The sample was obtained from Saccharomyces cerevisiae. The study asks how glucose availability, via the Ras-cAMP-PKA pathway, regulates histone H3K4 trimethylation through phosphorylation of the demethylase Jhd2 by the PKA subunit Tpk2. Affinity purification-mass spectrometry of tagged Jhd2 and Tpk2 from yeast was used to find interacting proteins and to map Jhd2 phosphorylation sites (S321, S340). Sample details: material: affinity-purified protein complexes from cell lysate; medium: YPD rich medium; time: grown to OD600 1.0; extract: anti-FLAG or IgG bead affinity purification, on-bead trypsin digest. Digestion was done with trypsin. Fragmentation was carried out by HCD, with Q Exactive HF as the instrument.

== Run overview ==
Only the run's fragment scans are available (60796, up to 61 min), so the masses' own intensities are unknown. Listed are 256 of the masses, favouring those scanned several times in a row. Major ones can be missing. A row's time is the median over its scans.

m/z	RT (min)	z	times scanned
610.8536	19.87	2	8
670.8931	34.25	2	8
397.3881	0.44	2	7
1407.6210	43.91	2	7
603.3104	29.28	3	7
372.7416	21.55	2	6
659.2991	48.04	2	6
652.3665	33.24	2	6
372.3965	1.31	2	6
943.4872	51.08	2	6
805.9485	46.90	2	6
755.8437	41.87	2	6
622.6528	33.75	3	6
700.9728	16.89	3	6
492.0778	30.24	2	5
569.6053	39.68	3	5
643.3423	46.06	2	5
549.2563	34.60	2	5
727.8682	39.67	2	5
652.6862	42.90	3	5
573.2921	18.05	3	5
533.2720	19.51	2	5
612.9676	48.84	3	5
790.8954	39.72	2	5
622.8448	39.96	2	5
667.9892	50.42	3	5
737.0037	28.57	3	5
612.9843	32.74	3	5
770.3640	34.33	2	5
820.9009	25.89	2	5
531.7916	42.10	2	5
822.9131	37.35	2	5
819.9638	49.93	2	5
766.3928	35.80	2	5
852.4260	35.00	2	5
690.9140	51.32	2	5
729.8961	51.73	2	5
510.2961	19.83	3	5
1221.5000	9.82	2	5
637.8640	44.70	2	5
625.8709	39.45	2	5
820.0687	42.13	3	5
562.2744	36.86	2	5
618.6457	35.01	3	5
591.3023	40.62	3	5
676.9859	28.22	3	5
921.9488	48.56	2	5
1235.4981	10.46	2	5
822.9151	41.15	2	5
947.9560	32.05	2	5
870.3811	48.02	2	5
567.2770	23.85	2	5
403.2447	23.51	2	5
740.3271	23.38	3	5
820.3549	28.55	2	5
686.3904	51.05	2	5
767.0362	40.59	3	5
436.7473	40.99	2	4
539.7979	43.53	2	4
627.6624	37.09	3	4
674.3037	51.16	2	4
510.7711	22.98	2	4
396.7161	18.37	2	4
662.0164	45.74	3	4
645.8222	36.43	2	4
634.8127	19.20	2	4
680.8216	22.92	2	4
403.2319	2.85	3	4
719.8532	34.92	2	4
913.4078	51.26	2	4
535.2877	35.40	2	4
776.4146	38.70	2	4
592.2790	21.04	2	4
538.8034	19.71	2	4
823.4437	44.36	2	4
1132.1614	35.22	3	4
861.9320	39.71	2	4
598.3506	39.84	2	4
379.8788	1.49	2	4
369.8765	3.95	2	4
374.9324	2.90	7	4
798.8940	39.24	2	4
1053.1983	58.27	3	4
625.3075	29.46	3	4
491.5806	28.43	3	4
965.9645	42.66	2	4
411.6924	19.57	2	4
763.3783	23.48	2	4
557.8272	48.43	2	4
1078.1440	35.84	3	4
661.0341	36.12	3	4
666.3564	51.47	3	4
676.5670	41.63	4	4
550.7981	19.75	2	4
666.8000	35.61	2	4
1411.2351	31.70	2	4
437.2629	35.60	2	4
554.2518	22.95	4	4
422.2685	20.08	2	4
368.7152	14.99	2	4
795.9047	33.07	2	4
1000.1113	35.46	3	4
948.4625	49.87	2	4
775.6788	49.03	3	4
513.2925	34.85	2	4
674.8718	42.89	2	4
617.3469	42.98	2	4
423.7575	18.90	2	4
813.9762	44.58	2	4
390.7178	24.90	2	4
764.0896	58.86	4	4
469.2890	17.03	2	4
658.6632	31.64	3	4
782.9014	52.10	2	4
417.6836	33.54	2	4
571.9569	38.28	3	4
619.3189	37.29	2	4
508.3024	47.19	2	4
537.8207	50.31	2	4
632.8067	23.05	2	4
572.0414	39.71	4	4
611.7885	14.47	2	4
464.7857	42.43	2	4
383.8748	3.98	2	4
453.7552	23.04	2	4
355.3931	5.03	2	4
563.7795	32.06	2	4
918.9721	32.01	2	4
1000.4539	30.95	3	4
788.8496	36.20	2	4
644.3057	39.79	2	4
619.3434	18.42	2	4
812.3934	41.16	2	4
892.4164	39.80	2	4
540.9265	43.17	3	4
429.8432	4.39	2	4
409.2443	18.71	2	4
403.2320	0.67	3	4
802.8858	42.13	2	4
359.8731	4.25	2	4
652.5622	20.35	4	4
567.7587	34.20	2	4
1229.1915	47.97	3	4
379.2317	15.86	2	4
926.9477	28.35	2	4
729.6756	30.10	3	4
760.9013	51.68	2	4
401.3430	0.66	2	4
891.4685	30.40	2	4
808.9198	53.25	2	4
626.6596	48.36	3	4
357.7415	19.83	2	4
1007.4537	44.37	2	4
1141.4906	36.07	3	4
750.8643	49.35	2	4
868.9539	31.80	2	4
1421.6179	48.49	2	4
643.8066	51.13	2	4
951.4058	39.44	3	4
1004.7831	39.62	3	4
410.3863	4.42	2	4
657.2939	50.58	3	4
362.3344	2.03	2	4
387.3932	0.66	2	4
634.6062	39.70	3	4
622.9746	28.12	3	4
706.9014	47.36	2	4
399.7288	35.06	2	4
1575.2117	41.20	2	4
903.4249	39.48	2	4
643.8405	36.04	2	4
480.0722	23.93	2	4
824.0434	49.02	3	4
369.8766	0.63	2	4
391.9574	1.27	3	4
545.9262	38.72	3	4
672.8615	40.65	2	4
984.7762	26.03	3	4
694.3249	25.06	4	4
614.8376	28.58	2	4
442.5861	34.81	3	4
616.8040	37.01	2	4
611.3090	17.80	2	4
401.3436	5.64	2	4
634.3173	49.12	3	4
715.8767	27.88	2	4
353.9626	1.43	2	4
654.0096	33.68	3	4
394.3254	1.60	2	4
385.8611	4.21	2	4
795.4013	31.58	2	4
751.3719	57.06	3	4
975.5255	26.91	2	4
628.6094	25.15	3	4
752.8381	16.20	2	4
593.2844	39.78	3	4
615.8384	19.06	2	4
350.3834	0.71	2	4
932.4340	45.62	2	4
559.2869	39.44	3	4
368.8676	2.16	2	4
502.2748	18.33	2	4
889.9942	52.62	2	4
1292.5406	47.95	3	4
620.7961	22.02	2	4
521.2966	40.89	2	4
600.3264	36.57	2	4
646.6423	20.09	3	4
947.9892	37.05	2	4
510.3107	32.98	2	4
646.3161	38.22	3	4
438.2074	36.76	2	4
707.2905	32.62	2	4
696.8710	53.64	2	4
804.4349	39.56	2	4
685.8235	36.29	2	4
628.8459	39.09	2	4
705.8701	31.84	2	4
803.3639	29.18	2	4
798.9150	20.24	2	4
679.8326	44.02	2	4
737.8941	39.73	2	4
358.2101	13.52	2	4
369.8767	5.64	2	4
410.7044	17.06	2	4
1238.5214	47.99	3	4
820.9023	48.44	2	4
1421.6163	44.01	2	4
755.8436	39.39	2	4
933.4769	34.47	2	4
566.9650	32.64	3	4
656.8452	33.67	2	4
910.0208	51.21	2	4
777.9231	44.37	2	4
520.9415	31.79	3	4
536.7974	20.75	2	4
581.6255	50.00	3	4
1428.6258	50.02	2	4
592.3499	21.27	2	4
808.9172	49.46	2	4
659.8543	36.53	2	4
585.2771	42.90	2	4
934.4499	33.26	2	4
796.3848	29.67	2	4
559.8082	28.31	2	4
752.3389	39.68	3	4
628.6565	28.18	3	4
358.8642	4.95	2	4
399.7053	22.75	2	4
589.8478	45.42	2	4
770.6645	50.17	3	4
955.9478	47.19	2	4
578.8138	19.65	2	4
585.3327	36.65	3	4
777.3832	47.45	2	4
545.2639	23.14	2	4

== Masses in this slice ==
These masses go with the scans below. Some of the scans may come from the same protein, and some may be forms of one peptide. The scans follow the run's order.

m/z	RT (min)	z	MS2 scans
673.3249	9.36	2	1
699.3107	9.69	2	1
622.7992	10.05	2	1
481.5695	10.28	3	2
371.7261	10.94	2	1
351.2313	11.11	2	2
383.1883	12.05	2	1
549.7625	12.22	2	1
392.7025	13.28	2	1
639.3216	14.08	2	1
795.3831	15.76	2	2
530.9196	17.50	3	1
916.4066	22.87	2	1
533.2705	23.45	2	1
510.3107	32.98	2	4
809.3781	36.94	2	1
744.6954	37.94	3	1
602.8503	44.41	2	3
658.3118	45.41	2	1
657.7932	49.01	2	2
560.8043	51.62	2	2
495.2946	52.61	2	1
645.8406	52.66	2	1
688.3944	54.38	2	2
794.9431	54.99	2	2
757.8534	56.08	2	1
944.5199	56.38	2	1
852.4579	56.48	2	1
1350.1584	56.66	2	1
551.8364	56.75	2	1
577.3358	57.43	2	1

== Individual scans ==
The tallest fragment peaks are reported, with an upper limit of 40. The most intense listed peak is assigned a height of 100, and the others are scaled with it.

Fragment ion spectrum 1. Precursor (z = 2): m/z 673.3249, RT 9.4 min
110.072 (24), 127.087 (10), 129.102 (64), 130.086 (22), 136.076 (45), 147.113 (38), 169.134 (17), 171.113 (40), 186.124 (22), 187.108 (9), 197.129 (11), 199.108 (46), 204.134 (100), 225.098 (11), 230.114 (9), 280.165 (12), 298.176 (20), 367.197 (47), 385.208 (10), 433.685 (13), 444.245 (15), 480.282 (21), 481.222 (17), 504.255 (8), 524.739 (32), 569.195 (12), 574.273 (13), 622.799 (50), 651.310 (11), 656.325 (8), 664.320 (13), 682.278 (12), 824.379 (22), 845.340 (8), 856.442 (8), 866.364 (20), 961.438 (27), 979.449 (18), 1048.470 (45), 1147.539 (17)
Ranking: {"TPVSHNDDLYGK": "firm, 99%"}
Source protein: Large ribosomal subunit protein uL1A (RPL1A, P0CX43)
Fragment annotation:
- y1, 147.11
- y2, 204.13
- y3, 367.20
- y4, 480.28
- y7, 824.38
- y8, 961.44
- y8²⁺, 481.22
- y9, 1048.47
- y9²⁺, 524.74
- y10, 1147.54
- y10²⁺, 574.27
- y11²⁺, 622.80
- b2, 199.11
- b3, 298.18
- b4, 385.21
- b8, 866.36
- b8²⁺, 433.69
- b9, 979.45
- y1-H2O, 129.10
- y1-NH3, 130.09
- y2-H2O, 186.12
- y2-NH3, 187.11
- b3-H2O, 280.17
- b5-H2O, 504.26
- a2, 171.11
- precursor-H2O²⁺, 664.32
- PV-CO internal, 169.13
- PV internal, 197.13
- SH internal, 225.10
- imm H, 110.07
- imm Y, 136.08

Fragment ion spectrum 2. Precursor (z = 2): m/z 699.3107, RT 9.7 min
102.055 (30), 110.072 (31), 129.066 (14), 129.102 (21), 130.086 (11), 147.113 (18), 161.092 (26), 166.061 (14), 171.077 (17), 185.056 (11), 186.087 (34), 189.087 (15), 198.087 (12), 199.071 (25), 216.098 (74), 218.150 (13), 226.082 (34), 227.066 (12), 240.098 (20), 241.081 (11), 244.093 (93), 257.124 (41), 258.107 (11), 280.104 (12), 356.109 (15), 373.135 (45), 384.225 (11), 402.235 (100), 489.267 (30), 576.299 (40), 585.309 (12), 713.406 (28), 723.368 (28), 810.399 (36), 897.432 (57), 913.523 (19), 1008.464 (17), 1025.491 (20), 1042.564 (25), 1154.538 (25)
Ranking: {"NEEQSSFSSPSAK": "firm, 99%"}
Source protein: Actin cytoskeleton-regulatory complex protein PAN1 (PAN1, P32521)
Fragment annotation:
- y1, 147.11
- y2, 218.15
- y4, 402.24
- y5, 489.27
- y6, 576.30
- y7, 723.37
- y8, 810.40
- y9, 897.43
- y10, 1025.49
- y11, 1154.54
- b2, 244.09
- b3, 373.14
- y1-H2O, 129.10
- y1-NH3, 130.09
- y4-H2O, 384.23
- y10-NH3, 1008.46
- b2-H2O, 226.08
- b2-NH3, 227.07
- b3-NH3, 356.11
- a2, 216.10
- EQ-H2O internal, 240.10
- EQ internal, 258.11
- imm E, 102.06

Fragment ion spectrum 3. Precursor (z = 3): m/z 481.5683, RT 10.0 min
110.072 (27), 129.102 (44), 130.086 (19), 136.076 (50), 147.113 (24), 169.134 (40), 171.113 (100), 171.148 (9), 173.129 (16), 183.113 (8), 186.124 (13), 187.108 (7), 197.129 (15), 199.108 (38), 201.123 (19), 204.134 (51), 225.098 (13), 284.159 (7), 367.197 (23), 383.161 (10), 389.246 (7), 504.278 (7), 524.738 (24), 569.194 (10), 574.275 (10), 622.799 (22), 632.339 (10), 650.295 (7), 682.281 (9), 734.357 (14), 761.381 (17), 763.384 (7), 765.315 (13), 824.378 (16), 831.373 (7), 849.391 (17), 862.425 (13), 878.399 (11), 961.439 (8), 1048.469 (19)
Against scan 1, this peptide measures about 97.05 Da heavier. The peaks in common include that scan's y2, y3, y7, y8, y9, y9²⁺, y10²⁺ and y11²⁺.
Ranking: {"PTPVSHNDDLYGK": "firm, 99%"}
Source protein: Large ribosomal subunit protein uL1A (RPL1A, P0CX43)
Fragment annotation:
- y1, 147.11
- y2, 204.13
- y3, 367.20
- y7, 824.38
- y8, 961.44
- y9, 1048.47
- y9²⁺, 524.74
- y10²⁺, 574.28
- y11²⁺, 622.80
- b2, 199.11
- y1-H2O, 129.10
- y1-NH3, 130.09
- y2-H2O, 186.12
- y2-NH3, 187.11
- a2, 171.11
- PV-CO internal, 169.13
- PV internal, 197.13
- SH internal, 225.10
- PVS internal, 284.16
- imm H, 110.07
- imm Y, 136.08

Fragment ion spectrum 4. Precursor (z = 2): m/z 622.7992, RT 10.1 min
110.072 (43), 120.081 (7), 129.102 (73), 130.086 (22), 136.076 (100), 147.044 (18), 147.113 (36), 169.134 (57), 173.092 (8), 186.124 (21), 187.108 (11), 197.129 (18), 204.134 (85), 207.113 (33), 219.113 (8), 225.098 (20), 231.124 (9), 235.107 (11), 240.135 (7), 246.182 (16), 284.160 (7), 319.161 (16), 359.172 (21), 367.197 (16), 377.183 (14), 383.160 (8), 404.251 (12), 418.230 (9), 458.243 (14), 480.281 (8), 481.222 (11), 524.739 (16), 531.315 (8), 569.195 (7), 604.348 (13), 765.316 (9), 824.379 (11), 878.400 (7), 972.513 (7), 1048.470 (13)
Relative to scan 1, this peptide measures about 101.05 Da lighter. Shared peaks include scan 1's y1, y2, y3, y4, y7, y8²⁺, y9 and y9²⁺. Shifted by that mass, divided by the ion's charge: that scan's b3 to 197.13 (b2 here), b4 to 284.16 (b3 here), b8 to 765.32 (b7 here), b8²⁺ to 383.16 (b7²⁺ here), b9 to 878.40 (b8 here).
Ranking: {"PVSHNDDLYGK": "firm, 99%"}
Source protein: Large ribosomal subunit protein uL1A (RPL1A, P0CX43)
Fragment annotation:
- y1, 147.11
- y2, 204.13
- y3, 367.20
- y4, 480.28
- y7, 824.38
- y8²⁺, 481.22
- y9, 1048.47
- y9²⁺, 524.74
- b2, 197.13
- b3, 284.16
- b7, 765.32
- b7²⁺, 383.16
- b8, 878.40
- y1-H2O, 129.10
- y1-NH3, 130.09
- y2-H2O, 186.12
- y2-NH3, 187.11
- a2, 169.13
- SH internal, 225.10
- imm H, 110.07
- imm Y, 136.08

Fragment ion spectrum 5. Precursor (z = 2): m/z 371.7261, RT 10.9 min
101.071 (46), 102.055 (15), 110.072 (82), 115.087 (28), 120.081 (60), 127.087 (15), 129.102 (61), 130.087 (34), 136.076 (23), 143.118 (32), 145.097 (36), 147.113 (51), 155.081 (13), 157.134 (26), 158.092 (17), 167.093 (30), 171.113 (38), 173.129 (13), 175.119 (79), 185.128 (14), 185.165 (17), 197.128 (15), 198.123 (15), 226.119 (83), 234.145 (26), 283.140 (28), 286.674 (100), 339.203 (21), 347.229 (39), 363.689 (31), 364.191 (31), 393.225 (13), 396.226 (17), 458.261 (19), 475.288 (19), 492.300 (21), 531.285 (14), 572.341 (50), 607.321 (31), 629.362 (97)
Ranking: {"LGPQLSK": "firm, 99%"}
Source protein: Large ribosomal subunit protein uL1A (RPL1A, P0CX43)
Fragment annotation:
- y1, 147.11
- y2, 234.15
- y3, 347.23
- y4, 475.29
- y5, 572.34
- y5²⁺, 286.67
- y6, 629.36
- b2, 171.11
- b4, 396.23
- y1-H2O, 129.10
- y1-NH3, 130.09
- y4-NH3, 458.26
- a2, 143.12
- GPQ internal, 283.14
- PQL internal, 339.20
- imm Q, 101.07

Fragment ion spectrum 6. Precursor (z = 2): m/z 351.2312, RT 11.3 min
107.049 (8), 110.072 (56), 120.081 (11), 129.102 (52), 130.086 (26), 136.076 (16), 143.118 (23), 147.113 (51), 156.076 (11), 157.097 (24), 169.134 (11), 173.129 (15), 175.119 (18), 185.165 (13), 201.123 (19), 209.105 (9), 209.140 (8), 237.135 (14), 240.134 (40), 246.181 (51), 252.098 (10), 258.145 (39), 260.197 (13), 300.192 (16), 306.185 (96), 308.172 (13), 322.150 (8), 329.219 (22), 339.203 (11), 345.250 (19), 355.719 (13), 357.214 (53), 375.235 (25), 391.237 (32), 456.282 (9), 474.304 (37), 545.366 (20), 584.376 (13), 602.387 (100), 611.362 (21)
Ranking: {"VGSLVVK": "firm, 98%"}
Source protein: Large ribosomal subunit protein uL1A (RPL1A, P0CX43)
Fragment annotation:
- y1, 147.11
- y2, 246.18
- y3, 345.25
- y5, 545.37
- y6, 602.39
- b2, 157.10
- b4, 357.21
- b5, 456.28
- y1-NH3, 130.09
- y6-H2O, 584.38
- b4-H2O, 339.20
- a2, 129.10
- a4, 329.22
- SL-CO internal, 173.13
- SL internal, 201.12
- GSL-H2O internal, 240.13
- GSL internal, 258.15
- SLV internal, 300.19

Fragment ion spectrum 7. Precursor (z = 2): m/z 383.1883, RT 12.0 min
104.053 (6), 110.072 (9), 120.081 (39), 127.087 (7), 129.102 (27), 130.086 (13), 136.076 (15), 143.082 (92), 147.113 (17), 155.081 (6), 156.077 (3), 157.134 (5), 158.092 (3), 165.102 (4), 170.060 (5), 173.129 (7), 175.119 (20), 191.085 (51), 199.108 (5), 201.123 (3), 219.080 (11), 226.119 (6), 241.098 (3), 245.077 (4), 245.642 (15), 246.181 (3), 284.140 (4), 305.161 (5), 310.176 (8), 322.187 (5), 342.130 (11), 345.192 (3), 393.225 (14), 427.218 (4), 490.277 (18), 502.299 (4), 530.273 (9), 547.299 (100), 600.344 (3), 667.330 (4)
Ranking: {"SMGPAFR": "firm, 99%"}
Source protein: Large ribosomal subunit protein uL1A (RPL1A, P0CX43)
Fragment annotation:
- y1, 175.12
- y2, 322.19
- y3, 393.23
- y4, 490.28
- y4²⁺, 245.64
- y5, 547.30
- b2, 219.08
- y1-NH3, 158.09
- y2-NH3, 305.16
- y5-NH3, 530.27
- a2, 191.09
- GP-CO internal, 127.09
- GP internal, 155.08
- GPA internal, 226.12
- imm M, 104.05
- imm F, 120.08

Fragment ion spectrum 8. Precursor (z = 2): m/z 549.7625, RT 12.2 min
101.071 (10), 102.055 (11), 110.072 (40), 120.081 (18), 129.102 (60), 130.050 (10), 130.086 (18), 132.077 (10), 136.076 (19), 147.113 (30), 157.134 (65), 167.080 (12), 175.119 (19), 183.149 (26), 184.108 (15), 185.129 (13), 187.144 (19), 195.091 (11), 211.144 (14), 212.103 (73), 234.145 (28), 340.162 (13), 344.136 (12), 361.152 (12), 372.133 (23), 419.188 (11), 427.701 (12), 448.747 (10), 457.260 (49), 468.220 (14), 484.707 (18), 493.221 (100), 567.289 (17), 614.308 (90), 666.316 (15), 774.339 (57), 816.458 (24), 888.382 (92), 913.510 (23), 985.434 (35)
Ranking: {"LPNC(cam)PRPNM": "firm, 99%"}
Source protein: Large ribosomal subunit protein uL1A (RPL1A, P0CX43)
Fragment annotation:
- y3, 361.15
- y5, 614.31
- y6, 774.34
- y7, 888.38
- y8, 985.43
- y8²⁺, 493.22
- b2, 211.14
- y8-NH3²⁺, 484.71
- a2, 183.15
- PNC(cam) internal, 372.13

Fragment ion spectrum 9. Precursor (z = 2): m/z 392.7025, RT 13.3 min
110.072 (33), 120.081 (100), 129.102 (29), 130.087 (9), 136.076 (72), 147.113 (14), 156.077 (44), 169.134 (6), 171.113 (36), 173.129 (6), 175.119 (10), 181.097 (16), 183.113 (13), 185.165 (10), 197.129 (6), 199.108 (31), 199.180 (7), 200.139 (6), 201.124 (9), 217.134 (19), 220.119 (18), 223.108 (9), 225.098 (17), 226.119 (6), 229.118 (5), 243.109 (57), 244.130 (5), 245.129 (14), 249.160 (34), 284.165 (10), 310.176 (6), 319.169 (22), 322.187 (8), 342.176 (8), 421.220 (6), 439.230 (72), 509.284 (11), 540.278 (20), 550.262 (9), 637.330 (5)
Ranking: {"FPTPVSH": "firm, 99%"}
Source protein: Large ribosomal subunit protein uL1A (RPL1A, P0CX43)
Fragment annotation:
- y1, 156.08
- y2, 243.11
- y3, 342.18
- y4, 439.23
- y4²⁺, 220.12
- y5, 540.28
- y6, 637.33
- y6²⁺, 319.17
- b2, 245.13
- y2-H2O, 225.10
- y4-H2O, 421.22
- a2, 217.13
- PV-CO internal, 169.13
- PT-CO internal, 171.11
- PT-H2O internal, 181.10
- PV internal, 197.13
- PT internal, 199.11
- imm H, 110.07
- imm F, 120.08

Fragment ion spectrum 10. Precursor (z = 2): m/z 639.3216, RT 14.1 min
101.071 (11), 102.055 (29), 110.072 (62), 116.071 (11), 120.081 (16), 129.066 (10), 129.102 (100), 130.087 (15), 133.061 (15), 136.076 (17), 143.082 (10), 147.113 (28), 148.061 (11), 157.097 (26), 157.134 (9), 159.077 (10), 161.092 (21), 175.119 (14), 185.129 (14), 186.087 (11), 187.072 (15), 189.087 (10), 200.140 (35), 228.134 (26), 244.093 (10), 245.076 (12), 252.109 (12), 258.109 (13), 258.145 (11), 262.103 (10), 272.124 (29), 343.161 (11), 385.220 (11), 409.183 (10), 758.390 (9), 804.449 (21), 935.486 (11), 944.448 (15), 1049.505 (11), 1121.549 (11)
Ranking: {"GVDAMSVDDLKK": "fair, 80%"}
Source protein: Large ribosomal subunit protein uL1A (RPL1A, P0CX43), if the peptide is right
Fragment annotation:
- y1, 147.11
- y7, 804.45
- y8, 935.49
- y10, 1121.55
- b2, 157.10
- b3, 272.12
- b4, 343.16
- y1-NH3, 130.09
- a2, 129.10

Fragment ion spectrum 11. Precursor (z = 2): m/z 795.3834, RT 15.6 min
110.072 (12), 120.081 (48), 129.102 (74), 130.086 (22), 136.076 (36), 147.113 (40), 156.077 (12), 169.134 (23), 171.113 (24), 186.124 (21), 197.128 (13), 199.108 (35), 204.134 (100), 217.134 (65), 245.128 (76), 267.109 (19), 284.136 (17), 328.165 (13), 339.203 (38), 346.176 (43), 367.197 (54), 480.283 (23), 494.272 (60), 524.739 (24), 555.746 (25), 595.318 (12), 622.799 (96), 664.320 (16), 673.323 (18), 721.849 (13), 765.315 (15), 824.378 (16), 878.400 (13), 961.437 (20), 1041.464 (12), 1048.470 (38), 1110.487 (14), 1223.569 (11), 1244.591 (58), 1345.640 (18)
Compared with scan 3, the neutral mass is about 147.07 Da heavier. Recurring here: scan 3's y1, y2, y3, y7, y8, y9, y9²⁺ and y11²⁺. Shifted by that mass: scan 3's b2 to 346.18 (b3 here).
Ranking: {"FPTPVSHNDDLYGK": "firm, 99%"}
Source protein: Large ribosomal subunit protein uL1A (RPL1A, P0CX43)
Fragment annotation:
- y1, 147.11
- y2, 204.13
- y3, 367.20
- y4, 480.28
- y7, 824.38
- y8, 961.44
- y9, 1048.47
- y9²⁺, 524.74
- y11, 1244.59
- y11²⁺, 622.80
- y12, 1345.64
- y12²⁺, 673.32
- y13²⁺, 721.85
- b2, 245.13
- b3, 346.18
- b10, 1110.49
- b10²⁺, 555.75
- b11, 1223.57
- y1-H2O, 129.10
- y1-NH3, 130.09
- y2-H2O, 186.12
- y12-H2O²⁺, 664.32
- b3-H2O, 328.17
- a2, 217.13
- PV-CO internal, 169.13
- PT-CO internal, 171.11
- PV internal, 197.13
- PT internal, 199.11
- imm H, 110.07
- imm F, 120.08
- imm Y, 136.08

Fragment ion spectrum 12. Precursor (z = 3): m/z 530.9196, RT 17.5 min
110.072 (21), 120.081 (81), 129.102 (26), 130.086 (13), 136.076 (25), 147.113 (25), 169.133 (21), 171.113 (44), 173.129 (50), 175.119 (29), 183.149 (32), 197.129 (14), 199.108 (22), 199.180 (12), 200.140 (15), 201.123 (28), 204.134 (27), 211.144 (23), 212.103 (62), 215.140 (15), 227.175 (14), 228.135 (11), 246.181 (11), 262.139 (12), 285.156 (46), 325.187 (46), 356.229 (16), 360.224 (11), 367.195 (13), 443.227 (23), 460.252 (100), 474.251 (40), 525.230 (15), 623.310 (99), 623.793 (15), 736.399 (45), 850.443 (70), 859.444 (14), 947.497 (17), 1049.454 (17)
Against scan 11, the neutral mass is about 0.98 Da heavier. Recurring here: that scan's y1, y2 and y3. Moved by the same mass, divided by the ion's charge: scan 11's y9 to 1049.45, y9²⁺ to 525.23.
Ranking: {"FPTPVSHN(deam)DDLYGK": "fair, 75%"}
Source protein: Large ribosomal subunit protein uL1A (RPL1A, P0CX43), if the peptide is right
Fragment annotation:
- y1, 147.11
- y2, 204.13
- y3, 367.20
- y9, 1049.45
- y9²⁺, 525.23
- b4, 443.23
- y1-H2O, 129.10
- y1-NH3, 130.09
- imm H, 110.07
- imm F, 120.08
- imm Y, 136.08

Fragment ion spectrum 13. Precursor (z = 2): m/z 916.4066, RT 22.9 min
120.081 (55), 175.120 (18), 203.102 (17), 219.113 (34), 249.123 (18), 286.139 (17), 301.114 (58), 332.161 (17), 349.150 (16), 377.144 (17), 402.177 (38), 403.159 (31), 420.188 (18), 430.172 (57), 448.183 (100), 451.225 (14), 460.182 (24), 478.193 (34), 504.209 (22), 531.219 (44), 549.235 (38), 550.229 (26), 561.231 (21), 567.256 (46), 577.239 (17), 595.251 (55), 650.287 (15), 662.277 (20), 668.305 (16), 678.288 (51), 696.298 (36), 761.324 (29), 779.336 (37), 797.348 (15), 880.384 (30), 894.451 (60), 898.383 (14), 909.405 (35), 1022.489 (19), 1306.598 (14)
Ranking: {"STMTGSNMISNQEFER": "good, 90%"}
Source protein: Actin cytoskeleton-regulatory complex protein PAN1 (PAN1, P32521)
Fragment annotation:
- y1, 175.12
- y3, 451.23
- y7, 909.41
- y8, 1022.49
- b5, 478.19
- b4-H2O, 403.16
- b5-H2O, 460.18
- imm F, 120.08

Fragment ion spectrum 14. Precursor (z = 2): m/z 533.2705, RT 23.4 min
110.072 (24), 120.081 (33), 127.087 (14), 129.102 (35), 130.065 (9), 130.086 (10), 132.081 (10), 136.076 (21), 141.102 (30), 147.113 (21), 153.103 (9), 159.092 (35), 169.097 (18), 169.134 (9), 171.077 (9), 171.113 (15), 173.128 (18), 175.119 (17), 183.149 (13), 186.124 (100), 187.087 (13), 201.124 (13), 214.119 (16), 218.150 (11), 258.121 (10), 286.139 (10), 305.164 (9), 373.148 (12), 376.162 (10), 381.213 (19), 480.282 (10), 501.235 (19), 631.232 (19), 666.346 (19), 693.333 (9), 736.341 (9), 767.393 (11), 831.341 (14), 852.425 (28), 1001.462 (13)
Ranking: {"NVWADVYAK": "firm, 99%"}
Source protein: Large ribosomal subunit protein P1B (RPP1B, P10622)
Fragment annotation:
- y1, 147.11
- y2, 218.15
- y3, 381.21
- y4, 480.28
- y6, 666.35
- y7, 852.43
- b2, 214.12
- y1-H2O, 129.10
- y1-NH3, 130.09
- y2-NH3, 201.12
- a2, 186.12
- WA internal, 258.12
- ADV internal, 286.14
- WAD internal, 373.15
- imm Y, 136.08
- imm W, 159.09

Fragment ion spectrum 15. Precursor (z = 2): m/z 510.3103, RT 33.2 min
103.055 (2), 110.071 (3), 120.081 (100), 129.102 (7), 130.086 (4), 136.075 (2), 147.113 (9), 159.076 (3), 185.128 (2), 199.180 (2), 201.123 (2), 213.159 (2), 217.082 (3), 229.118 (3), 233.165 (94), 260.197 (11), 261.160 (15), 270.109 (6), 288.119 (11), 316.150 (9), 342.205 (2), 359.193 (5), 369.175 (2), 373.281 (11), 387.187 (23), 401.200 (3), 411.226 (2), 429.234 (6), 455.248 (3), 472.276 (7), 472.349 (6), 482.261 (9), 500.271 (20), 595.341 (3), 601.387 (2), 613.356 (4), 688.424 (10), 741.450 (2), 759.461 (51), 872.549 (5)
Ranking: {"FIASEVLIK": "firm, 99%"}
Source protein: Large ribosomal subunit protein uL1A (RPL1A, P0CX43)
Fragment annotation:
- y1, 147.11
- y2, 260.20
- y3, 373.28
- y4, 472.35
- y5, 601.39
- y6, 688.42
- y7, 759.46
- y8, 872.55
- b2, 261.16
- y1-H2O, 129.10
- y1-NH3, 130.09
- y7-H2O, 741.45
- a2, 233.17
- AS internal, 159.08
- IA internal, 185.13
- EV-CO internal, 201.12
- VL internal, 213.16
- SE internal, 217.08
- EV internal, 229.12
- ASE-H2O internal, 270.11
- ASE internal, 288.12
- SEV internal, 316.15
- EVL internal, 342.21
- ASEV internal, 387.19
- SEVL internal, 429.23
- imm F, 120.08

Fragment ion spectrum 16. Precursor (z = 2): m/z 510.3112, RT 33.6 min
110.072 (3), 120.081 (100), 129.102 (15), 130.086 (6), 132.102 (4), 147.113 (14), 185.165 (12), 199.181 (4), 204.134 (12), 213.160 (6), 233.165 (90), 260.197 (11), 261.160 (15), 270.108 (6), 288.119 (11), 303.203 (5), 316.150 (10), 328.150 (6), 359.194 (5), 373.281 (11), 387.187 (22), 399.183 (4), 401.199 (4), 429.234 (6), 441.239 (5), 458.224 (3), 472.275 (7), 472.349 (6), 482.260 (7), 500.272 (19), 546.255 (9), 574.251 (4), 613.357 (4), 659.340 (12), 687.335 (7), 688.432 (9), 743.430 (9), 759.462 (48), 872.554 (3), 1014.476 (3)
Same precursor as scan 15 and at about the same time. The peaks in common include that scan's b2, y1, y2, y3, y4 and y7.
Ranking: {"FIASEVLIK": "firm, 99%"}
Source protein: Large ribosomal subunit protein uL1A (RPL1A, P0CX43)
Fragment annotation:
- y1, 147.11
- y2, 260.20
- y3, 373.28
- y4, 472.35
- y7, 759.46
- b2, 261.16
- y1-H2O, 129.10
- y1-NH3, 130.09
- a2, 233.17
- VL-CO internal, 185.17
- VL internal, 213.16
- ASE-H2O internal, 270.11
- ASE internal, 288.12
- SEV internal, 316.15
- ASEV internal, 387.19
- SEVL internal, 429.23
- imm F, 120.08

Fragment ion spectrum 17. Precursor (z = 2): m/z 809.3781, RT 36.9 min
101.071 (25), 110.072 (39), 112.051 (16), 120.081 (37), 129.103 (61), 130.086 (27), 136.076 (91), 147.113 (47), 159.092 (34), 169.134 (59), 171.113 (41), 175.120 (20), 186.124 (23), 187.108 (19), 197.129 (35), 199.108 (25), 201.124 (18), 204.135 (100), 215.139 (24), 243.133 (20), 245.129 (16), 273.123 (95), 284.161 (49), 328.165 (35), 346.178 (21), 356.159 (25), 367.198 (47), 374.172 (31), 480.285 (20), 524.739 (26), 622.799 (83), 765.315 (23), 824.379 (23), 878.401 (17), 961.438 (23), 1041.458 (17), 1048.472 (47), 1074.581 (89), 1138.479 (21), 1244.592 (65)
Ranking: {"FPT(fo)PVSHNDDLYGK": "tentative, 45%", "(fo)-FPTPVSHNDDLYGK": "tentative, 45%"}
The peaks do not settle the modification site.
Source protein: Large ribosomal subunit protein uL1A (RPL1A, P0CX43)
Fragment annotation (first sequence):
- y1, 147.11
- y2, 204.14
- y3, 367.20
- y4, 480.29
- y7, 824.38
- y8, 961.44
- y9, 1048.47
- y9²⁺, 524.74
- y11, 1244.59
- y11²⁺, 622.80
- b2, 245.13
- b3, 374.17
- b10, 1138.48
- y1-H2O, 129.10
- y1-NH3, 130.09
- y2-H2O, 186.12
- y2-NH3, 187.11
- b3-H2O, 356.16
- a3, 346.18
- PV-CO internal, 169.13
- PV internal, 197.13
- PVS internal, 284.16
- imm H, 110.07
- imm F, 120.08
- imm Y, 136.08

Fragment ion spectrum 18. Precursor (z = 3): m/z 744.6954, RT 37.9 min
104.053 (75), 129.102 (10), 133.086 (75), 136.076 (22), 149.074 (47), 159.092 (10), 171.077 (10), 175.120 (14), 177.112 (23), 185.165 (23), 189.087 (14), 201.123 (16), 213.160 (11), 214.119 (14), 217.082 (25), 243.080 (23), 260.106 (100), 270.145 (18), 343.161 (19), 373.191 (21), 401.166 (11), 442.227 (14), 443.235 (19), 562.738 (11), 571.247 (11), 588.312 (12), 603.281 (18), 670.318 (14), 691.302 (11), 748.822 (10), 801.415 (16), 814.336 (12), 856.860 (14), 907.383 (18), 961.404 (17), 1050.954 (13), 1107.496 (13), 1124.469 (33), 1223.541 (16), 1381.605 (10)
Ranking: {"KMVYVLDSMTKEELESDGR at M+2": "tentative, 50%", "VLNDQLENLNDFLNSPNDR at M+2": "speculative, 5%"}
Another sequence also explains some of the peaks.
Source protein: Signal recognition particle subunit SRP54 (SRP54, P20424), if the peptide is right
Fragment annotation (first sequence):
- y1, 175.12
- y12, 1381.61
- y13²⁺, 748.82
- imm M, 104.05
- imm Y, 136.08

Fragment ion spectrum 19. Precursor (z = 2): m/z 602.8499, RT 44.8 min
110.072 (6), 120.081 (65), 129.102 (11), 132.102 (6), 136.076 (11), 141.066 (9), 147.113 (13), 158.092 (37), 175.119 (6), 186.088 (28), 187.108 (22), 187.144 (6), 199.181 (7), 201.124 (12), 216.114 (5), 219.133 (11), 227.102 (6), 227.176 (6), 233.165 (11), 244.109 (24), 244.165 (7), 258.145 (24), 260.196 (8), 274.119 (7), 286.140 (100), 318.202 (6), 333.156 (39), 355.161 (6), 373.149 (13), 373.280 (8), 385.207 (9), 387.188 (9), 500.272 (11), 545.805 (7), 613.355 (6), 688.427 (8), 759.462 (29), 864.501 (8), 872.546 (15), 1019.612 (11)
Compared with scan 16, the neutral mass is about 185.08 Da heavier. The peaks in common include scan 16's y1, y2, y3 and y7.
Ranking: {"NAFIASEVLIK": "firm, 99%"}
Source protein: Large ribosomal subunit protein uL1A (RPL1A, P0CX43)
Fragment annotation:
- y1, 147.11
- y2, 260.20
- y3, 373.28
- y6, 688.43
- y7, 759.46
- y8, 872.55
- y9, 1019.61
- b2, 186.09
- b3, 333.16
- y1-H2O, 129.10
- a2, 158.09
- LI-CO internal, 199.18
- LI internal, 227.18
- ASEV internal, 387.19
- imm F, 120.08

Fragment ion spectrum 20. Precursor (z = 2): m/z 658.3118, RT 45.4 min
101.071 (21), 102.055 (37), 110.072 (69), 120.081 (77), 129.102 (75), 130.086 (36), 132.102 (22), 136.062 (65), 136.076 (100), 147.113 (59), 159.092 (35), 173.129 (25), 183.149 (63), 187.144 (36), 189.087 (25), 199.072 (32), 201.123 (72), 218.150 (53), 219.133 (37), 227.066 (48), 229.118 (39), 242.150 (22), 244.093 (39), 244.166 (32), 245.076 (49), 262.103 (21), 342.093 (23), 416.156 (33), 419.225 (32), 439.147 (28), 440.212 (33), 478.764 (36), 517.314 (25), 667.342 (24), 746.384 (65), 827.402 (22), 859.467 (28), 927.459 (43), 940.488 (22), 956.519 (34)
Ranking: {"EDDPINDWIAK": "firm, 99%"}
Source protein: Siderophore iron transporter ARN2 (ARN2, P38724)
Fragment annotation:
- y1, 147.11
- y2, 218.15
- y4, 517.31
- y6, 746.38
- y7, 859.47
- y8, 956.52
- y8²⁺, 478.76
- b2, 245.08
- y1-H2O, 129.10
- y1-NH3, 130.09
- y2-NH3, 201.12
- b2-H2O, 227.07
- b3-H2O, 342.09
- b4-H2O, 439.15
- a1, 102.06
- NDW internal, 416.16
- DPIN internal, 440.21
- imm W, 159.09

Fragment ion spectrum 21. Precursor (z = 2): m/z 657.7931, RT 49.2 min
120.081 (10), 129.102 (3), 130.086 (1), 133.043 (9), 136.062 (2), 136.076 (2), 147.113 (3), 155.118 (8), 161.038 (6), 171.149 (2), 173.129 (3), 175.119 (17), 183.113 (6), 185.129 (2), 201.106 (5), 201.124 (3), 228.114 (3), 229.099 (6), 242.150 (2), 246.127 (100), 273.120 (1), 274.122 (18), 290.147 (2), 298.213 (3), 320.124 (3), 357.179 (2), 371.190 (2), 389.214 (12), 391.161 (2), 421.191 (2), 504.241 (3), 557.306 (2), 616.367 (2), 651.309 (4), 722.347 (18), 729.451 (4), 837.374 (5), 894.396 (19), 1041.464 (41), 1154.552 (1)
Ranking: {"C(cam)IFGDAFDVDR": "firm, 99%"}
Source protein: Large ribosomal subunit protein uL1A (RPL1A, P0CX43)
Fragment annotation:
- y1, 175.12
- y2, 290.15
- y3, 389.21
- y4, 504.24
- y5, 651.31
- y6, 722.35
- y7, 837.37
- y8, 894.40
- y9, 1041.46
- y10, 1154.55
- b2, 274.12
- b3, 421.19
- y2-NH3, 273.12
- a1, 133.04
- a2, 246.13
- FGD internal, 320.12
- FGDA internal, 391.16
- imm F, 120.08

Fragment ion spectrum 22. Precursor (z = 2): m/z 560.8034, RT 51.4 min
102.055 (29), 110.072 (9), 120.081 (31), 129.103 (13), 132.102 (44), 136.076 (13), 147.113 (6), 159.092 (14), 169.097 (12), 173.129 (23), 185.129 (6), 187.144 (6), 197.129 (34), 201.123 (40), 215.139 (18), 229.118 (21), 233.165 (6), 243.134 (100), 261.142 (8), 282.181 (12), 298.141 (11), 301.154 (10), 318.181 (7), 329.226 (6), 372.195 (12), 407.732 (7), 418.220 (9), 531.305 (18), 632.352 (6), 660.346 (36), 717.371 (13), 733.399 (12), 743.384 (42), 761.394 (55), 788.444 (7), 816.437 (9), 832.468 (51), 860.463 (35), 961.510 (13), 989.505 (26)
Ranking: {"RNFLETVEL": "firm, 99%"}
Source protein: Large ribosomal subunit protein uL1A (RPL1A, P0CX43)
Fragment annotation:
- y1, 132.10
- y2, 261.14
- b3, 418.22
- b4, 531.31
- b5, 660.35
- b6, 761.39
- b7, 860.46
- b8, 989.51
- y2-H2O, 243.13
- b6-H2O, 743.38
- b6-H2O²⁺, 372.20
- a5, 632.35
- a6, 733.40
- a7, 832.47
- a8, 961.51
- TV-CO internal, 173.13
- TV internal, 201.12
- VE internal, 229.12
- imm E, 102.06
- imm F, 120.08

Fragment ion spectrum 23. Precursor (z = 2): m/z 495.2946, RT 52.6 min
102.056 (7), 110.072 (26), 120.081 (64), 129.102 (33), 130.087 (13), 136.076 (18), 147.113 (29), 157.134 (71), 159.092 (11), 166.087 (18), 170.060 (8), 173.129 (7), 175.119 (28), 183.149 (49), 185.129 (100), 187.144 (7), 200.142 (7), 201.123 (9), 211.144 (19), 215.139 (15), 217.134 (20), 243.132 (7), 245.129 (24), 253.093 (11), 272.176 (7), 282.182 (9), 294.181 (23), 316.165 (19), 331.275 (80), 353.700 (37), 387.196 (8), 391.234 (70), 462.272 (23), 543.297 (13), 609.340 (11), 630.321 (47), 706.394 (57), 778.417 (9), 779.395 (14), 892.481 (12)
Ranking: {"ALVPFAPFK": "firm, 99%"}
Source protein: Siderophore iron transporter ARN2 (ARN2, P38724)
Fragment annotation:
- y1, 147.11
- y2, 294.18
- y3, 391.23
- y4, 462.27
- y5, 609.34
- y6, 706.39
- y6²⁺, 353.70
- b2, 185.13
- y1-H2O, 129.10
- y1-NH3, 130.09
- a2, 157.13
- PF-CO internal, 217.13
- PF internal, 245.13
- PFA internal, 316.17
- imm F, 120.08

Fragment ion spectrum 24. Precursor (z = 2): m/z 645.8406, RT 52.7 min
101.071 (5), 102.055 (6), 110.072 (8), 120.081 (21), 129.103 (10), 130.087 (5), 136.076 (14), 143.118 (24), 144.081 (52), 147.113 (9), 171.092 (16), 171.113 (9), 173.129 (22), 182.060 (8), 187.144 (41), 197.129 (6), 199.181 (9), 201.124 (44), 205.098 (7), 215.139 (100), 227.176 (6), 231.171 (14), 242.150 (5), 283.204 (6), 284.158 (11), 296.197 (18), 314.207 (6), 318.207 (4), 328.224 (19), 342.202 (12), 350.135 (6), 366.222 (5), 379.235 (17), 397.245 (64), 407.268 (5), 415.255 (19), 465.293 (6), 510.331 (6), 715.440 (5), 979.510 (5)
Ranking: unidentified

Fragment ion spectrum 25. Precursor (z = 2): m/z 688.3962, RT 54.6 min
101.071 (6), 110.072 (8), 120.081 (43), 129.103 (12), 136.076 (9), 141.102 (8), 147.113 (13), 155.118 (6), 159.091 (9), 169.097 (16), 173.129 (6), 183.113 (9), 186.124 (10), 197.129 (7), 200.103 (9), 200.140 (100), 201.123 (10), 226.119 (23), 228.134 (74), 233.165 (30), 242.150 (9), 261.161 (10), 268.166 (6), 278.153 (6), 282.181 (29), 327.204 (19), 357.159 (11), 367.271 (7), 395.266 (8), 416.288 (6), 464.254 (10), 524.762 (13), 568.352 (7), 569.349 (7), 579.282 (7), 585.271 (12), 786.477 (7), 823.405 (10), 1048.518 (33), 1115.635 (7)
Ranking: {"FLETVELQVGLK": "fair, 70%"}
Source protein: Large ribosomal subunit protein uL1A (RPL1A, P0CX43), if the peptide is right
Fragment annotation:
- y1, 147.11
- y4, 416.29
- y7, 786.48
- y10, 1115.64
- b2, 261.16
- y1-H2O, 129.10
- a2, 233.17
- imm Q, 101.07
- imm F, 120.08

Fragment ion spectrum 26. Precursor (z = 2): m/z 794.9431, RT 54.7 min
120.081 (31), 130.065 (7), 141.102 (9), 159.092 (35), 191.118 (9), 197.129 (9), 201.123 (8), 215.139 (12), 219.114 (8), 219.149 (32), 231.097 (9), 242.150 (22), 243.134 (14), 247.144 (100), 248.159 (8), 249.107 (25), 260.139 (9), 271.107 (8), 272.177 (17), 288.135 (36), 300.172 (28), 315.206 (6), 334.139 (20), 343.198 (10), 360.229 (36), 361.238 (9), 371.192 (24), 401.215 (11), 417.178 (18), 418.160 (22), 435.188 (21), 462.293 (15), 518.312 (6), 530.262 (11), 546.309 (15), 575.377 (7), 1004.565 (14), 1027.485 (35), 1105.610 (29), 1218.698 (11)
Ranking: {"AGLEITSDNLLTITK": "firm, 99%"}
Source protein: Large ribosomal subunit protein P1B (RPP1B, P10622)
Fragment annotation:
- y2, 248.16
- y4, 462.29
- y5, 575.38
- y9, 1004.57
- y10, 1105.61
- y11, 1218.70
- b3, 242.15
- b4, 371.19
- a4, 343.20

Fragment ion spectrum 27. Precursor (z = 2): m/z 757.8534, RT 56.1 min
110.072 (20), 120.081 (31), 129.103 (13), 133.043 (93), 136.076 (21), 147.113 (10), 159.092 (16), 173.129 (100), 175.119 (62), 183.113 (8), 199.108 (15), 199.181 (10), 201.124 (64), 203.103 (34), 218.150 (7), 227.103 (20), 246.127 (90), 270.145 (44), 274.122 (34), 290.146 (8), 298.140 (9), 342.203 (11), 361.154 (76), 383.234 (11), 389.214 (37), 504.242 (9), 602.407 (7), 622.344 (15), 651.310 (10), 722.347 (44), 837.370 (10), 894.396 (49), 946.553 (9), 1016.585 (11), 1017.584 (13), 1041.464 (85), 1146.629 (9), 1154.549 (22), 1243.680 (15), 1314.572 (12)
Relative to scan 21, the neutral mass is about 200.12 Da heavier. The peaks in common include that scan's y3, y4, y5, y6, y7, y8, y9 and y10.
Ranking: {"SIC(cam)IFGDAFDVDR": "firm, 99%"}
Source protein: Large ribosomal subunit protein uL1A (RPL1A, P0CX43)
Fragment annotation:
- y1, 175.12
- y2, 290.15
- y3, 389.21
- y4, 504.24
- y5, 651.31
- y6, 722.35
- y7, 837.37
- y8, 894.40
- y9, 1041.46
- y10, 1154.55
- y11, 1314.57
- b2, 201.12
- b3, 361.15
- b2-H2O, 183.11
- a2, 173.13
- IC(cam)-CO internal, 246.13
- IC(cam) internal, 274.12
- imm F, 120.08
- imm C(cam), 133.04

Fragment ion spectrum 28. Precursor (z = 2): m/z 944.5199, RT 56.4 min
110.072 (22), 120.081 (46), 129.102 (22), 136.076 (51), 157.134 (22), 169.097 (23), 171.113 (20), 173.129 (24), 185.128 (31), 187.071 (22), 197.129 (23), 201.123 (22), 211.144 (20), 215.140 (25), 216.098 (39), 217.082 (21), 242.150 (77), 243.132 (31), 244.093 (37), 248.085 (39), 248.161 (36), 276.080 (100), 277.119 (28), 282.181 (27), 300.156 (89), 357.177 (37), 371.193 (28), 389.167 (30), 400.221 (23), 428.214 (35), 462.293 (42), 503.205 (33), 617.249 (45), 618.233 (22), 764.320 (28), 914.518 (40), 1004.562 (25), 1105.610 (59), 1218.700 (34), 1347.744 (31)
Against scan 26, the neutral mass is about 299.15 Da heavier. Recurring here: scan 26's y2, y4, y9, y10 and y11.
Ranking: {"LADAGLEITSDNLLTITK": "firm, 99%"}
Source protein: Large ribosomal subunit protein P1B (RPP1B, P10622)
Fragment annotation:
- y2, 248.16
- y4, 462.29
- y9, 1004.56
- y10, 1105.61
- y11, 1218.70
- y12, 1347.74
- b2, 185.13
- b3, 300.16
- b4, 371.19
- b5, 428.21
- y1-H2O, 129.10
- a2, 157.13
- a5, 400.22
- AGL internal, 242.15
- DAG internal, 244.09
- DAGL internal, 357.18

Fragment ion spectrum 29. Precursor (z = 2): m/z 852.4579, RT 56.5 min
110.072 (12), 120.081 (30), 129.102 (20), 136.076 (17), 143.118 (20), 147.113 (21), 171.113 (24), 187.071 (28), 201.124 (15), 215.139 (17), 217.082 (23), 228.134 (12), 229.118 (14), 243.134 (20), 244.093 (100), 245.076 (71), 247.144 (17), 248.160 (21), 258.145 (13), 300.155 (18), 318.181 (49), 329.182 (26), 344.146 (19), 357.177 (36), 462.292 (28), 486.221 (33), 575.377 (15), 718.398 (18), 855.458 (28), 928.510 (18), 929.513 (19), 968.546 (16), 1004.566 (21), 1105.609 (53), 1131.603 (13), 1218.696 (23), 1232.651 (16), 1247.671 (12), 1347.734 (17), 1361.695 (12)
Relative to scan 26, the neutral mass is about 115.03 Da heavier. The peaks in common include scan 26's y2, y4, y5, y9, y10 and y11. Moved by the same mass: that scan's b3 to 357.18 (b4 here), b4 to 486.22 (b5 here).
Ranking: {"DAGLEITSDNLLTITK": "firm, 99%"}
Source protein: Large ribosomal subunit protein P1B (RPP1B, P10622)
Fragment annotation:
- y1, 147.11
- y2, 248.16
- y4, 462.29
- y5, 575.38
- y9, 1004.57
- y10, 1105.61
- y11, 1218.70
- y12, 1347.73
- b2, 187.07
- b3, 244.09
- b4, 357.18
- b5, 486.22
- y1-H2O, 129.10
- a4, 329.18
- GL-CO internal, 143.12
- GL internal, 171.11
- IT internal, 215.14
- NL internal, 228.13
- LE internal, 243.13
- GLE internal, 300.16

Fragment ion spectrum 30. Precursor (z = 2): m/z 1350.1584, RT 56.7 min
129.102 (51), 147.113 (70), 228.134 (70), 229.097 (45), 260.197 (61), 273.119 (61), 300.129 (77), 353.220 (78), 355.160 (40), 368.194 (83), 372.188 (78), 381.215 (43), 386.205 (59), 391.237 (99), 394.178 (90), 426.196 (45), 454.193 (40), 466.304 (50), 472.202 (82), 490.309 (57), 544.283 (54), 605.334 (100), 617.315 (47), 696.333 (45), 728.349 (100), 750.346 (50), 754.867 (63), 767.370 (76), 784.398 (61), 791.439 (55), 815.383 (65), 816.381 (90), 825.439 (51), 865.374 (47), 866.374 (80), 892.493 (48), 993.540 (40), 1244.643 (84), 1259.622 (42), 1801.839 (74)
Ranking: {"INSAVNNAISNTQDDFTTSVDVMLK at M+2": "fair, 80%", "INSAVNNAISN(deam)TQDDFTTSVDVMLK at M+1": "speculative, 10%"}
A deamidated peptide is hard to tell from a heavier isotope of the unmodified one.
Source protein: Signal recognition particle subunit SRP54 (SRP54, P20424)
Fragment annotation (first sequence):
- y1, 147.11
- y2, 260.20
- y3, 391.24
- y4, 490.31
- y5, 605.33
- y7, 791.44
- y8, 892.49
- y9, 993.54
- b2, 228.13
- b4, 386.21
- b8, 784.40
- y1-H2O, 129.10
- b4-H2O, 368.19
- b7-NH3, 696.33
- b8-NH3, 767.37
- NSA internal, 273.12
- NNA internal, 300.13
- NSAV internal, 372.19

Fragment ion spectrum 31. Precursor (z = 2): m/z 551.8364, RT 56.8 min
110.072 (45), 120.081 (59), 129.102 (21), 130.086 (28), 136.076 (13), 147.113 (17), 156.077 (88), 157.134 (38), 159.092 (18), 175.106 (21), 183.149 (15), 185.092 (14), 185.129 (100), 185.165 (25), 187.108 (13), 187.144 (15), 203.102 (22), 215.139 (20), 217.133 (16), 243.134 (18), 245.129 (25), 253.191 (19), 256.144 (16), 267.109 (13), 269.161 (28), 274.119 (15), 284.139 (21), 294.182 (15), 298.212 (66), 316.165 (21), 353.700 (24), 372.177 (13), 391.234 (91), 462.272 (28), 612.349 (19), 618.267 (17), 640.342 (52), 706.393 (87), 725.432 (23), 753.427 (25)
Compared with scan 23, the neutral mass is about 113.08 Da heavier. Shared peaks include scan 23's y1, y2, y3, y4, y6 and y6²⁺. Shifted by that mass: that scan's b2 to 298.21 (b3 here).
Ranking: {"LALVPFAPFK": "firm, 99%"}
Source protein: Siderophore iron transporter ARN2 (ARN2, P38724)
Fragment annotation:
- y1, 147.11
- y2, 294.18
- y3, 391.23
- y4, 462.27
- y6, 706.39
- y6²⁺, 353.70
- b2, 185.13
- b3, 298.21
- y1-H2O, 129.10
- y1-NH3, 130.09
- a2, 157.13
- PF-CO internal, 217.13
- PF internal, 245.13
- PFA internal, 316.17
- imm F, 120.08

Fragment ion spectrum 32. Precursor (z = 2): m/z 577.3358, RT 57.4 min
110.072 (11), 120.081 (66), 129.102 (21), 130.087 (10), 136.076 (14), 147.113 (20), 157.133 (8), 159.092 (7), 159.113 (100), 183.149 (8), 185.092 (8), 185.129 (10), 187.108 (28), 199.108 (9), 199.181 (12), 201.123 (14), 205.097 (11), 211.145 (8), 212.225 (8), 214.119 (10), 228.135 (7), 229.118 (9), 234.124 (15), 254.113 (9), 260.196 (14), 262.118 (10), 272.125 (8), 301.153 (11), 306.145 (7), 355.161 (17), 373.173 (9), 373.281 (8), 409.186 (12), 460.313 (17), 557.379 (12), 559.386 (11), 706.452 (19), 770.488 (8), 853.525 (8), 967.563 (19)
Ranking: {"SVNFFVSLLK": "firm, 99%"}
Source protein: Large ribosomal subunit protein uL1A (RPL1A, P0CX43)
Fragment annotation:
- y1, 147.11
- y2, 260.20
- y3, 373.28
- y4, 460.31
- y5, 559.39
- y6, 706.45
- y7, 853.53
- y8, 967.56
- b2, 187.11
- b3, 301.15
- y1-H2O, 129.10
- y1-NH3, 130.09
- a2, 159.11
- SL internal, 201.12
- VN internal, 214.12
- NF-CO internal, 234.12
- NF internal, 262.12
- NFF internal, 409.19
- imm F, 120.08

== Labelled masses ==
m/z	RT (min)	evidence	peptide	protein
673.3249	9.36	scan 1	TPVSHNDDLYGK	RPL1A
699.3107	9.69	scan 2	NEEQSSFSSPSAK	PAN1
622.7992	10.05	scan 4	PVSHNDDLYGK	RPL1A
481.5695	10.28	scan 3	PTPVSHNDDLYGK	RPL1A
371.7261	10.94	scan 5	LGPQLSK	RPL1A
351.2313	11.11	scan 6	VGSLVVK	RPL1A
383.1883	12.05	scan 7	SMGPAFR	RPL1A
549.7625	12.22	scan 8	LPNC(cam)PRPNM	RPL1A
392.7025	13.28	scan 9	FPTPVSH	RPL1A
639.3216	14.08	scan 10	GVDAMSVDDLKK (uncertain)	RPL1A, if the peptide is right
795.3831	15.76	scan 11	FPTPVSHNDDLYGK	RPL1A
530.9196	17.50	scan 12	FPTPVSHN(deam)DDLYGK (uncertain)	RPL1A, if the peptide is right
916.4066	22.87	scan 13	STMTGSNMISNQEFER	PAN1
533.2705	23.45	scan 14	NVWADVYAK	RPP1B
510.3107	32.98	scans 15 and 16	FIASEVLIK	RPL1A
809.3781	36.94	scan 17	FPT(fo)PVSHNDDLYGK (site uncertain)	RPL1A
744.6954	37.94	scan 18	KMVYVLDSMTKEELESDGR at M+2 (only a guess)	SRP54, if the peptide is right
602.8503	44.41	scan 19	NAFIASEVLIK	RPL1A
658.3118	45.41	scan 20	EDDPINDWIAK	ARN2
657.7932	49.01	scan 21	C(cam)IFGDAFDVDR	RPL1A
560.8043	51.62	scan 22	RNFLETVEL	RPL1A
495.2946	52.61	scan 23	ALVPFAPFK	ARN2
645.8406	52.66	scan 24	no label	-
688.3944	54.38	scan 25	FLETVELQVGLK (uncertain)	RPL1A, if the peptide is right
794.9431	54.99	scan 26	AGLEITSDNLLTITK	RPP1B
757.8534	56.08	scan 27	SIC(cam)IFGDAFDVDR	RPL1A
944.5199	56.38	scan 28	LADAGLEITSDNLLTITK	RPP1B
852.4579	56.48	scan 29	DAGLEITSDNLLTITK	RPP1B
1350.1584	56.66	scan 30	INSAVNNAISNTQDDFTTSVDVMLK at M+2 (uncertain)	SRP54
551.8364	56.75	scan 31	LALVPFAPFK	ARN2
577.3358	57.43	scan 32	SVNFFVSLLK	RPL1A

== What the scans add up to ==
- Scans 1, 3, 4, 5, 6, 7, 8, 9, 11, 15, 16, 17, 19, 21, 22, 27 and 32: 15 peptides of Large ribosomal subunit protein uL1A (RPL1A, P0CX43). These scans cover residues 26-34, 55-76, 108-118, 124-130, 134-147, 186-195, 201-207 and 209-215 of its 217 residues. Scans 10, 12 and 25 may belong here too.
- Scans 2 and 13: 2 peptides of Actin cytoskeleton-regulatory complex protein PAN1 (PAN1, P32521). These scans cover residues 740-752 and 941-956 of its 1480 residues.
- Scans 14, 26, 28 and 29: 4 peptides of Large ribosomal subunit protein P1B (RPP1B, P10622). These scans cover residues 13-30 and 38-46 of its 106 residues.
- Scans 20, 23 and 31: 3 peptides of Siderophore iron transporter ARN2 (ARN2, P38724). These scans cover residues 339-348 and 601-611 of its 620 residues.